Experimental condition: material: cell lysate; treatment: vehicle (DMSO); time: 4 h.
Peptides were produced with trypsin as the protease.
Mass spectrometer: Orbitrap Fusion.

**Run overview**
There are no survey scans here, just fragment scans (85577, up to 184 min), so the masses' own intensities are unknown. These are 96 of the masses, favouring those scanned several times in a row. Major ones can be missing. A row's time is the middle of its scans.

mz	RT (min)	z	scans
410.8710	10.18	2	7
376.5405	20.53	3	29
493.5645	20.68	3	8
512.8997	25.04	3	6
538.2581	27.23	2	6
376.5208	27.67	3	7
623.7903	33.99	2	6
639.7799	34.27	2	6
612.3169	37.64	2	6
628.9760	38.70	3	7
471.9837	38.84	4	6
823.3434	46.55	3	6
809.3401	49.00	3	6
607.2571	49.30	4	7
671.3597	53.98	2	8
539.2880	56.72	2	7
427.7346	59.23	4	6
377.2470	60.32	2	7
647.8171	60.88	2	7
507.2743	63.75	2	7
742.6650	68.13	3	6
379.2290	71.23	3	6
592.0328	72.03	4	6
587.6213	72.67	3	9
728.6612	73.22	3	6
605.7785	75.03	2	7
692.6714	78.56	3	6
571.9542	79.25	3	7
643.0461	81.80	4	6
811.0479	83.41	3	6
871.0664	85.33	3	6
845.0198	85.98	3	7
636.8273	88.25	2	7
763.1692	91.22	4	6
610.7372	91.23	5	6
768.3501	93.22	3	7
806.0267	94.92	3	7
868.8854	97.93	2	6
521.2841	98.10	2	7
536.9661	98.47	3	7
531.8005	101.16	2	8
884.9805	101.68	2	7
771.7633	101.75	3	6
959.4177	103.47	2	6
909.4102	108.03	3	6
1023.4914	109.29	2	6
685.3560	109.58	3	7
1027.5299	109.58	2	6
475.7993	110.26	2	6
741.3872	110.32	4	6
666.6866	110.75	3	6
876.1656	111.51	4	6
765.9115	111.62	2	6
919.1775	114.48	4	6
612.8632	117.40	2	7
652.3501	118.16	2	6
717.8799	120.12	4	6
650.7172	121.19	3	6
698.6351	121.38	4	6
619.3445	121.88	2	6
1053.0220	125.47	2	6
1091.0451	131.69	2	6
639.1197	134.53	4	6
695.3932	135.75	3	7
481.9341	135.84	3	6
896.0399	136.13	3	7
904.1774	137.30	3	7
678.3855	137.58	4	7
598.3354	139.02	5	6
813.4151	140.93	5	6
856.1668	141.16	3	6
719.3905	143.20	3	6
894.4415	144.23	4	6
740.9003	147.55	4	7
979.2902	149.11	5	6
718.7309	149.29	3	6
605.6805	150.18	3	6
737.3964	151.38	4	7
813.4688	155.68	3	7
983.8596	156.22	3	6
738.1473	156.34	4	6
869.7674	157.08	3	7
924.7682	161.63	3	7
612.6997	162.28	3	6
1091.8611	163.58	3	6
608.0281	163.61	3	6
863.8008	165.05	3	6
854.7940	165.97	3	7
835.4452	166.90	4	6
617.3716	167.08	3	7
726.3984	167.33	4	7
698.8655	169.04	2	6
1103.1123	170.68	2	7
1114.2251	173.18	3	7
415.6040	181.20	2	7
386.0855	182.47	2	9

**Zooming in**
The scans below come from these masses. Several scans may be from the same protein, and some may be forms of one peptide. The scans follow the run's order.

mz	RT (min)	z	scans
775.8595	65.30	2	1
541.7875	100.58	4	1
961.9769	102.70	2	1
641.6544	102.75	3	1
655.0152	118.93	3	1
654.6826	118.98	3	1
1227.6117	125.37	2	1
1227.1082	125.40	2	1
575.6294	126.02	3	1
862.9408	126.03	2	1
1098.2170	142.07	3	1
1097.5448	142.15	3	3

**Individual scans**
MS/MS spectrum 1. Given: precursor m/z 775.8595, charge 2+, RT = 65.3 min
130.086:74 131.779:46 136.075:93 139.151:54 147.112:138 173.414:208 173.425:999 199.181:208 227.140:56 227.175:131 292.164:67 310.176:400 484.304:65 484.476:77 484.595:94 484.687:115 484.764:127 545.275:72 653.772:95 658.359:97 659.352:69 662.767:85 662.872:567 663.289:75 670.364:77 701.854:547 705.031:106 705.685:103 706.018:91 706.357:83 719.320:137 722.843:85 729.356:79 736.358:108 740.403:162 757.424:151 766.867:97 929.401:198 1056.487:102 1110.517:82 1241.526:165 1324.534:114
Annotated peaks: 147.11 = y1 +K; 310.18 = y2 +Y; 929.40 = y7; 1324.53 = y10 +EEH; 662.77 = y10++; 719.32 = y11++ +L; 227.18 = b2 +IL; 736.36 = b6; 1241.53 = b10; 130.09 = y1-NH3; 292.16 = y2-H2O; 653.77 = y10-H2O++; 199.18 = a2; 766.87 = parent-H2O++; 136.08 = imm. Y
Call: ILEEHNDQFDYK
Conf.: 99%
Other candidates: none close

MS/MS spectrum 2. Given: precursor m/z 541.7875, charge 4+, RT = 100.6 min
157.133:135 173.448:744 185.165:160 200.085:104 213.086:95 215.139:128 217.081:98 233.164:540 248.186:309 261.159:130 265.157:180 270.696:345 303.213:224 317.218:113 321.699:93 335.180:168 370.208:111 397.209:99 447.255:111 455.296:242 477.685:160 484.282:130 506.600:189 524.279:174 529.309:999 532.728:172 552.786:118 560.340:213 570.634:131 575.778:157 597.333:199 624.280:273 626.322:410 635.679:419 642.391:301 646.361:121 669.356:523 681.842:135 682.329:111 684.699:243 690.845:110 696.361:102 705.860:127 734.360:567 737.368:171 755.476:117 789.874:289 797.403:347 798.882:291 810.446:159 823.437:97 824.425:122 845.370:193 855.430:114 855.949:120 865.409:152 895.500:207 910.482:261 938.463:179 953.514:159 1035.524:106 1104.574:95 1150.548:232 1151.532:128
Annotated peaks: 317.22 = y3 +AVK; 696.36 = y6 +YTD; 797.40 = y7 +T; 910.48 = y8 +I; 524.28 = y9++ +H; 1104.57 = y10 +G; 552.79 = y10++; 626.32 = y11++ +F; 690.85 = y12++ +E; 734.36 = y13++ +S; 798.88 = y14++ +E; 855.43 = y15++ +L; 455.30 = b4; 681.84 = y12-H2O++; 682.33 = y12-NH3++; 789.87 = y14-H2O++; 895.50 = b8-H2O
Call: LKNVLESEFGHITYTDAVK
Conf.: 99%
Other candidates: none close

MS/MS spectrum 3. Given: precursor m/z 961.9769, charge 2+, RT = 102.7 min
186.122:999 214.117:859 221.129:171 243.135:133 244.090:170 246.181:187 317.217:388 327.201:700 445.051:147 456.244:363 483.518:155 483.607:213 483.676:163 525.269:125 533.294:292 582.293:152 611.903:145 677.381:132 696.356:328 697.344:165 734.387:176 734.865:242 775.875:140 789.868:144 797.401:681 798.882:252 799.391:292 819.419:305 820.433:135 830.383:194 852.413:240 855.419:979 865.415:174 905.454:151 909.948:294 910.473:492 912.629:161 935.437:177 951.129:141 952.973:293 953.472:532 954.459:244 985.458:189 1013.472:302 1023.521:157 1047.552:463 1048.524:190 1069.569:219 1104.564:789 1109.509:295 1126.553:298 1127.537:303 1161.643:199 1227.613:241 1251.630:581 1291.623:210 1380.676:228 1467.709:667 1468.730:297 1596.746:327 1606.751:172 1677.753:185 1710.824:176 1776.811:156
Against scan 2, this peptide measures about 241.18 Da lighter. Shared peaks include that scan's y3, y6, y7, y8, y10, y14++ and y15++. Moved by the same mass: scan 2's b4 to 214.12 (b2 here).
Annotated peaks: 246.18 = y2 +VK; 317.22 = y3 +A; 533.29 = y5 +TD; 696.36 = y6 +Y; 797.40 = y7 +T; 910.47 = y8 +I; 1047.55 = y9 +H; 1104.56 = y10 +G; 1251.63 = y11 +F; 1380.68 = y12 +E; 1467.71 = y13 +S; 1596.75 = y14 +E; 798.88 = y14++; 855.42 = y15++ +L; 214.12 = b2 +NV; 327.20 = b3 +L; 456.24 = b4 +E; 1013.47 = b9; 1126.55 = b10 +I; 1227.61 = b11 +T; 1606.75 = b14 +YTD; 1677.75 = b15 +A; 1776.81 = b16 +V; 789.87 = y14-H2O++; 525.27 = b5-H2O; 1109.51 = b10-NH3; 830.38 = b15-H2O++; 186.12 = a2; 952.97 = parent-H2O++; 953.47 = parent-NH3++; 243.14 = internal-LE; 799.39 = y14++ 13C
Call: NVLESEFGHITYTDAVK
Conf.: 99%
Other candidates: none close

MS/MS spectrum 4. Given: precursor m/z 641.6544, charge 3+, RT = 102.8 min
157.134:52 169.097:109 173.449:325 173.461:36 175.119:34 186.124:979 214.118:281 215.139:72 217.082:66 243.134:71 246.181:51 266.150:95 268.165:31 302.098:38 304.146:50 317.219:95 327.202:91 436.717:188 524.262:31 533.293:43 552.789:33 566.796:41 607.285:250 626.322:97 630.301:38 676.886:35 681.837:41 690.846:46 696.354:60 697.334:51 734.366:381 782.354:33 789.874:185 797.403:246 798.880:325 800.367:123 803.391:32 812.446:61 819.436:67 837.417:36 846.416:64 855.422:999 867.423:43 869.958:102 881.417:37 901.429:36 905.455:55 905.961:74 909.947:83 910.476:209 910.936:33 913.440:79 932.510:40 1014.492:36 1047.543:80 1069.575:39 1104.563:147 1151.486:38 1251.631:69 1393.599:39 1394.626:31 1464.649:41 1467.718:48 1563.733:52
The same neutral mass as scan 3, in a different charge state and at about the same time. Recurring here: scan 3's y7, y8, y9, y10, y11, y13, y14++ and y15++.
Annotated peaks: 246.18 = y2 +VK; 317.22 = y3 +A; 533.29 = y5 +TD; 696.35 = y6 +Y; 797.40 = y7 +T; 910.48 = y8 +I; 1047.54 = y9 +H; 1104.56 = y10 +G; 552.79 = y10++; 1251.63 = y11 +F; 626.32 = y11++; 690.85 = y12++ +E; 1467.72 = y13 +S; 734.37 = y13++; 798.88 = y14++ +E; 855.42 = y15++ +L; 214.12 = b2 +NV; 327.20 = b3 +L; 681.84 = y12-H2O++; 789.87 = y14-H2O++; 846.42 = y15-H2O++; 186.12 = a2; 215.14 = internal-IT; 217.08 = internal-ES; 243.13 = internal-LE
Call: NVLESEFGHITYTDAVK
Conf.: 99%
Other candidates: none close

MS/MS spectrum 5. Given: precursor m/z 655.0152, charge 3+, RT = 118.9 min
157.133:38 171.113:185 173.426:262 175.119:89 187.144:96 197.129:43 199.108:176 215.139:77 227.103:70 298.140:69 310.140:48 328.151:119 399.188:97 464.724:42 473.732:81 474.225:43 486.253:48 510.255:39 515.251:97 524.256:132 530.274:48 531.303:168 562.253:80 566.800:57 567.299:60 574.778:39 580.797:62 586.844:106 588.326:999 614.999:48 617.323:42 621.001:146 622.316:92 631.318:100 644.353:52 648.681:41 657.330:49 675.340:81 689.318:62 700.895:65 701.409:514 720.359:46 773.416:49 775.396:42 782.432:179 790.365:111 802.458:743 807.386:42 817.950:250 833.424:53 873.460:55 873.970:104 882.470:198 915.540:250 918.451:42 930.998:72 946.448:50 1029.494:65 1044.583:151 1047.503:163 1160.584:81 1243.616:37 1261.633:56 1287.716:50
Annotated peaks: 175.12 = y1 +R; 531.30 = y4 +GWI; 588.33 = y5 +G; 701.41 = y6 +I; 802.46 = y7 +T; 915.54 = y8 +I; 1044.58 = y9 +E; 586.84 = y10++ +K; 1287.72 = y11 +D; 644.35 = y11++; 700.90 = y12++ +L; 782.43 = y13++ +Y; 817.95 = y14++ +A; 882.47 = y15++ +E; 931.00 = y16++ +P; 621.00 = y16+++; 199.11 = b2 +TP; 328.15 = b3 +E; 399.19 = b4 +A; 562.25 = b5 +Y; 675.34 = b6 +L; 790.37 = b7 +D; 918.45 = b8 +K; 1047.50 = b9 +E; 524.26 = b9++; 1160.58 = b10 +I; 580.80 = b10++; 1261.63 = b11 +T; 631.32 = b11++; 873.46 = y15-H2O++; 310.14 = b3-H2O; 657.33 = b6-H2O; 1029.49 = b9-H2O; 515.25 = b9-H2O++; 1243.62 = b11-H2O; 622.32 = b11-H2O++; 171.11 = a2; 648.68 = parent-H2O+++; 187.14 = internal-IT-CO; 197.13 = internal-IT-H2O; 215.14 = internal-IT; 227.10 = internal-PE; 298.14 = internal-PEA; 486.25 = internal-LDKE; 689.32 = internal-PEAYLD
Call: TPEAYLDKEITIGGWIR as its M+1 isotope
Conf.: 99%
Other candidates: none close

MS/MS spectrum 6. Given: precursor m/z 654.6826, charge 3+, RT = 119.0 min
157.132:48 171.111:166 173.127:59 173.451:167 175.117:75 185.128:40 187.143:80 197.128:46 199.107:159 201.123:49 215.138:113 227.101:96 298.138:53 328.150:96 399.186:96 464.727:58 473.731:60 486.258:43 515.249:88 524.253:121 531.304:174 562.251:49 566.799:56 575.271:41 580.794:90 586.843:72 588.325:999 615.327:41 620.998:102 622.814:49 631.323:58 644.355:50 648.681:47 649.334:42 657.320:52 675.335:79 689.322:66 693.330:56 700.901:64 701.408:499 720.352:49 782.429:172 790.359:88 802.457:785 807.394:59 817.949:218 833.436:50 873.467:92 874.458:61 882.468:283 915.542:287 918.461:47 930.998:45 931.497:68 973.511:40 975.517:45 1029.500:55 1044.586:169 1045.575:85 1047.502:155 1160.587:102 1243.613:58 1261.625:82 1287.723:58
Annotated peaks: 175.12 = y1 +R; 531.30 = y4 +GWI; 588.33 = y5 +G; 701.41 = y6 +I; 802.46 = y7 +T; 915.54 = y8 +I; 1044.59 = y9 +E; 586.84 = y10++ +K; 644.36 = y11++ +D; 700.90 = y12++ +L; 782.43 = y13++ +Y; 817.95 = y14++ +A; 882.47 = y15++ +E; 931.00 = y16++ +P; 621.00 = y16+++; 199.11 = b2 +TP; 328.15 = b3 +E; 399.19 = b4 +A; 562.25 = b5 +Y; 675.34 = b6 +L; 790.36 = b7 +D; 918.46 = b8 +K; 1047.50 = b9 +E; 524.25 = b9++; 1160.59 = b10 +I; 580.79 = b10++; 1261.63 = b11 +T; 631.32 = b11++; 873.47 = y15-H2O++; 657.32 = b6-H2O; 1029.50 = b9-H2O; 515.25 = b9-H2O++; 1243.61 = b11-H2O; 622.81 = b11-NH3++; 171.11 = a2; 648.68 = parent-H2O+++; 187.14 = internal-IT-CO; 197.13 = internal-IT-H2O; 215.14 = internal-IT; 227.10 = internal-PE; 298.14 = internal-PEA; 486.26 = internal-LDKE; 931.50 = y16++ 13C
Call: TPEAYLDKEITIGGWIR
Conf.: 99%
Other candidates: none close

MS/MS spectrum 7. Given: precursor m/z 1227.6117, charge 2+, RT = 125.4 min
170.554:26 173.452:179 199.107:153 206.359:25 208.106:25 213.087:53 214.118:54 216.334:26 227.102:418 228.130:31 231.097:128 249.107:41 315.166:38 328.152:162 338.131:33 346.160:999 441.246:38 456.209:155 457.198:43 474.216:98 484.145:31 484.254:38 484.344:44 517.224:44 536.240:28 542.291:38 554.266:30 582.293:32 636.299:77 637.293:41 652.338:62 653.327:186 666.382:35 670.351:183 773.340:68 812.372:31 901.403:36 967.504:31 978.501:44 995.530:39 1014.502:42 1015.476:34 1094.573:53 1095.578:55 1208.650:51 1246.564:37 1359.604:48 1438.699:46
Annotated peaks: 249.11 = y2 +ET; 346.16 = y3 +P; 474.22 = y4 +Q; 1246.56 = y13; 214.12 = b2 +NV; 441.25 = b4 +NL; 542.29 = b5 +T; 670.35 = b7 +GA; 995.53 = b10 +PDI; 1094.57 = b11 +V; 231.10 = y2-H2O; 328.15 = y3-H2O; 456.21 = y4-H2O; 457.20 = y4-NH3; 582.29 = b6-NH3; 652.34 = b7-H2O; 653.33 = b7-NH3; 978.50 = b10-NH3; 199.11 = internal-PE-CO; 213.09 = internal-PD; 227.10 = internal-PE; 315.17 = internal-SVQ; 1095.58 = b11 13C
Call: NVNLTGAPDIVLGANAASDSVQPET as its M+1 isotope
Conf.: 90%
Other candidates: none close

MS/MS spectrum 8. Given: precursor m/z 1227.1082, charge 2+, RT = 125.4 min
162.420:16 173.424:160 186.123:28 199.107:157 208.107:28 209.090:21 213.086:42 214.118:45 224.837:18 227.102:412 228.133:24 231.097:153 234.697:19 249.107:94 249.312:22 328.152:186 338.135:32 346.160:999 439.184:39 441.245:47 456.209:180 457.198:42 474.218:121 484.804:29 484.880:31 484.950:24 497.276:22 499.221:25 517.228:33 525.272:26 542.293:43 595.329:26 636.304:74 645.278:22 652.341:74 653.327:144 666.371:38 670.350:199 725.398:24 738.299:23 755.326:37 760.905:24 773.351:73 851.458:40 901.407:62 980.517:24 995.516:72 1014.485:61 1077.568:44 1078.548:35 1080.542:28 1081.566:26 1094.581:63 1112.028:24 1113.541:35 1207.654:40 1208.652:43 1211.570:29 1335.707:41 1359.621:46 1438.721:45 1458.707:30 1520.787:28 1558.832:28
Annotated peaks: 249.11 = y2 +ET; 346.16 = y3 +P; 474.22 = y4 +Q; 1359.62 = y14; 1458.71 = y15 +V; 214.12 = b2 +NV; 441.25 = b4 +NL; 542.29 = b5 +T; 670.35 = b7 +GA; 995.52 = b10 +PDI; 1094.58 = b11 +V; 1207.65 = b12 +L; 1335.71 = b14 +GA; 1520.79 = b16 +NA; 231.10 = y2-H2O; 328.15 = y3-H2O; 456.21 = y4-H2O; 457.20 = y4-NH3; 525.27 = b5-NH3; 652.34 = b7-H2O; 653.33 = b7-NH3; 1077.57 = b11-NH3; 186.12 = a2; 199.11 = internal-PE-CO; 209.09 = internal-PE-H2O; 213.09 = internal-PD; 227.10 = internal-PE; 228.13 = internal-NL; 1208.65 = b12 13C
Call: NVNLTGAPDIVLGANAASDSVQPET
Conf.: 99%
Other candidates: none close

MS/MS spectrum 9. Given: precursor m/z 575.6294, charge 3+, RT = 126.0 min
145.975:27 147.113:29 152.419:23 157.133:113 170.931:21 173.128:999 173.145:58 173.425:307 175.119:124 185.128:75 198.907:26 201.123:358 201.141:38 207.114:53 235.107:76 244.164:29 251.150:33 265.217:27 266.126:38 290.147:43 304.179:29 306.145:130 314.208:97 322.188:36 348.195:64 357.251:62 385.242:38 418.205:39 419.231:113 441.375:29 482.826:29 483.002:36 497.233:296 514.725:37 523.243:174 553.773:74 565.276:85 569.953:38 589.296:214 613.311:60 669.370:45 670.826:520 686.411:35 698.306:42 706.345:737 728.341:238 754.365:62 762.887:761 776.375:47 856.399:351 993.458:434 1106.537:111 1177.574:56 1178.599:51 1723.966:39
Annotated peaks: 175.12 = y1 +R; 290.15 = y2 +D; 418.21 = y3 +Q; 565.28 = y4 +F; 728.34 = y5 +Y; 856.40 = y6 +Q; 993.46 = y7 +H; 497.23 = y7++; 1106.54 = y8 +I; 553.77 = y8++; 1177.57 = y9 +A; 589.30 = y9++; 670.83 = y10++ +Y; 706.35 = y11++ +A; 762.89 = y12++ +I; 201.12 = b2 +SL; 314.21 = b3 +I; 385.24 = b4 +A; 754.37 = y12-NH3++; 173.13 = a2; 357.25 = a4; 569.95 = parent-NH3+++; 157.13 = internal-IA-CO; 185.13 = internal-IA; 207.11 = internal-AY-CO; 235.11 = internal-AY; 251.15 = internal-IH; 266.13 = internal-HQ; 306.15 = internal-AYA; 322.19 = internal-AIH; 348.20 = internal-IAY; 419.23 = internal-IAYA
Call: SLIAYAIHQYFQDR
Conf.: 99%
Other candidates: none close

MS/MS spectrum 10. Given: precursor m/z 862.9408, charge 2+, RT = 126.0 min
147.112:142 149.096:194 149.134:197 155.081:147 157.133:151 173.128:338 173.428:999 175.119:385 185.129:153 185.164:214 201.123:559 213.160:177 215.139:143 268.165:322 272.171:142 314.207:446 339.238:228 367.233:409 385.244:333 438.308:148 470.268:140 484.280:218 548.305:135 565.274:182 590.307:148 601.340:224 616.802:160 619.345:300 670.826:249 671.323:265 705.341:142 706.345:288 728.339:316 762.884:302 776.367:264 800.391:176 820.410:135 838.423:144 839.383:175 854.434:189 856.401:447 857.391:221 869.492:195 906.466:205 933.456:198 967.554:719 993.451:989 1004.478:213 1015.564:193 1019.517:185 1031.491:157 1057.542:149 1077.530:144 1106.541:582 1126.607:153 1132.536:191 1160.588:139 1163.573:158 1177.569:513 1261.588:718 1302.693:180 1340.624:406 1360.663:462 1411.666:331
Same neutral mass as scan 9, in a different charge state and at about the same time. Recurring here: scan 9's y5, y6, y7, y8, y9, y10++, y11++ and y12++.
Annotated peaks: 175.12 = y1 +R; 565.27 = y4 +FQD; 728.34 = y5 +Y; 856.40 = y6 +Q; 993.45 = y7 +H; 1106.54 = y8 +I; 1177.57 = y9 +A; 1340.62 = y10 +Y; 670.83 = y10++; 1411.67 = y11 +A; 706.35 = y11++; 762.88 = y12++ +I; 201.12 = b2 +SL; 314.21 = b3 +I; 385.24 = b4 +A; 548.31 = b5 +Y; 619.35 = b6 +A; 869.49 = b8 +IH; 1160.59 = b10 +QY; 839.38 = y6-NH3; 367.23 = b4-H2O; 601.34 = b6-H2O; 173.13 = a2; 854.43 = parent-NH3++; 157.13 = internal-IA-CO; 185.13 = internal-IA; 671.32 = y10++ 13C
Call: SLIAYAIHQYFQDR
Conf.: 99%
Other candidates: none close

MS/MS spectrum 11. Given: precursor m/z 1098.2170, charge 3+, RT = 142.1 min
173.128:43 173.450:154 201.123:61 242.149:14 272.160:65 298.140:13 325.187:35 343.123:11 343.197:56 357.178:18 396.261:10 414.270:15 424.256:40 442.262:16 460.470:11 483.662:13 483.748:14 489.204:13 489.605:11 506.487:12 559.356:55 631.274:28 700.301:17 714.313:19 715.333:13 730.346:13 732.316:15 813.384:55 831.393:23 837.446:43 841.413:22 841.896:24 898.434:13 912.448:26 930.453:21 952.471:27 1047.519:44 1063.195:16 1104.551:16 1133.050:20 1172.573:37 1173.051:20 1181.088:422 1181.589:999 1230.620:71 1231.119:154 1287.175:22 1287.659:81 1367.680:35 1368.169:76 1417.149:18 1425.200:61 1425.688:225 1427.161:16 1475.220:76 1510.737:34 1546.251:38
Annotated peaks: 559.36 = y5; 837.45 = y7 +YD; 952.47 = y8 +D; 813.38 = y14++; 841.90 = y15++ +G; 898.43 = y16++ +I; 1104.55 = y20++; 1133.05 = y21++ +G; 1181.59 = y22++ +P; 1231.12 = y23++ +V; 1287.66 = y24++ +L; 1368.17 = y25++ +C[+58.0055]; 1425.69 = y26++ +D; 1475.22 = y27++ +V; 1510.74 = y28++ +A; 1546.25 = y29++ +A; 201.12 = b2 +TV; 272.16 = b3 +A; 343.20 = b4 +A; 442.26 = b5 +V; 831.39 = b8 +DC[+58.0055]L; 930.45 = b9 +V; 1172.57 = y22-H2O++; 1173.05 = y22-NH3++; 1417.15 = y26-NH3++; 325.19 = b4-H2O; 424.26 = b5-H2O; 700.30 = b7-H2O; 912.45 = b9-H2O; 173.13 = a2; 414.27 = a5; 242.15 = internal-VAA; 357.18 = internal-AAVD; 489.20 = internal-VDC[+58.0055]L
Call: TVAAVDC[+58.0055]LVPGIGEIIGGSQ[+0.9840]REDDYDTLVAR as its M+1 isotope
Conf.: 90%
Other candidates: none close

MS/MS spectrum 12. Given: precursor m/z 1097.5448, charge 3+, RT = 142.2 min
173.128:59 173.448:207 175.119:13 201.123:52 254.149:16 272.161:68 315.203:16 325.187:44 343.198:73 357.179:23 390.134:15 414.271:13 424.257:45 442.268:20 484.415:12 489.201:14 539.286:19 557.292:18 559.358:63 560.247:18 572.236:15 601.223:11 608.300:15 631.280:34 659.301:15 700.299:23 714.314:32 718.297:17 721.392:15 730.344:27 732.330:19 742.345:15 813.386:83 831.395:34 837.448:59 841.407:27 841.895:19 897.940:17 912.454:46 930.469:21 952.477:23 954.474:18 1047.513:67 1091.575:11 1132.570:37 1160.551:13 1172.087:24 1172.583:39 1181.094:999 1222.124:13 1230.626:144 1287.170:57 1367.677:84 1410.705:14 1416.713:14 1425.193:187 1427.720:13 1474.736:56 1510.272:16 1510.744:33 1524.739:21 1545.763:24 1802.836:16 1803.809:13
Annotated peaks: 175.12 = y1 +R; 559.36 = y5; 837.45 = y7 +YD; 952.48 = y8 +D; 841.41 = y15++; 897.94 = y16++ +I; 954.47 = y17++ +I; 1047.51 = y19++ +GE; 1132.57 = y21++ +GI; 1181.09 = y22++ +P; 1230.63 = y23++ +V; 1287.17 = y24++ +L; 1367.68 = y25++ +C[+58.0055]; 1425.19 = y26++ +D; 1474.74 = y27++ +V; 1545.76 = y29++ +AA; 201.12 = b2 +TV; 272.16 = b3 +A; 343.20 = b4 +A; 442.27 = b5 +V; 557.29 = b6 +D; 831.40 = b8 +C[+58.0055]L; 930.47 = b9 +V; 1172.09 = y22-H2O++; 1172.58 = y22-NH3++; 1222.12 = y23-NH3++; 254.15 = b3-H2O; 325.19 = b4-H2O; 424.26 = b5-H2O; 539.29 = b6-H2O; 700.30 = b7-H2O; 813.39 = b8-H2O; 912.45 = b9-H2O; 173.13 = a2; 315.20 = a4; 414.27 = a5; 357.18 = internal-AAVD; 390.13 = internal-DC[+58.0055]L; 489.20 = internal-VDC[+58.0055]L
Call: TVAAVDC[+58.0055]LVPGIGEIIGGSQREDDYDTLVAR
Conf.: 90%
Other candidates: none close

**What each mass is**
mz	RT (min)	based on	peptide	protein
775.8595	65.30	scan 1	ILEEHNDQFDYK	asnS
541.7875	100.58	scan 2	LKNVLESEFGHITYTDAVK	asnS
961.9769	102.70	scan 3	NVLESEFGHITYTDAVK	asnS
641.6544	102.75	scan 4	NVLESEFGHITYTDAVK	asnS
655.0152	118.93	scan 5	TPEAYLDKEITIGGWIR as its M+1 isotope	asnS
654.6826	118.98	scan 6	TPEAYLDKEITIGGWIR	asnS
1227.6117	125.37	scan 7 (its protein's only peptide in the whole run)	NVNLTGAPDIVLGANAASDSVQPET as its M+1 isotope	SPFH domain-containing protein (A0ABV1D3B3) (rests on one peptide)
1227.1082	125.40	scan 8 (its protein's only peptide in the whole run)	NVNLTGAPDIVLGANAASDSVQPET	SPFH domain-containing protein (A0ABV1D3B3) (rests on one peptide)
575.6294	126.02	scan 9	SLIAYAIHQYFQDR	asnS
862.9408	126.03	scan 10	SLIAYAIHQYFQDR	asnS
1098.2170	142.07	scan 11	TVAAVDC[+58.0055]LVPGIGEIIGGSQ[+0.9840]REDDYDTLVAR as its M+1 isotope	asnS
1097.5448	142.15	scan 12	TVAAVDC[+58.0055]LVPGIGEIIGGSQREDDYDTLVAR	asnS

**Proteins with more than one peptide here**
- Scans 1, 2, 3, 4, 5, 6, 9, 10, 11 and 12: 6 peptides of Asparagine--tRNA ligase (asnS, C0CUR9, [Clostridium] asparagiforme). These scans cover residues 12-28, 139-152, 297-327 and 373-403 of its 463 residues.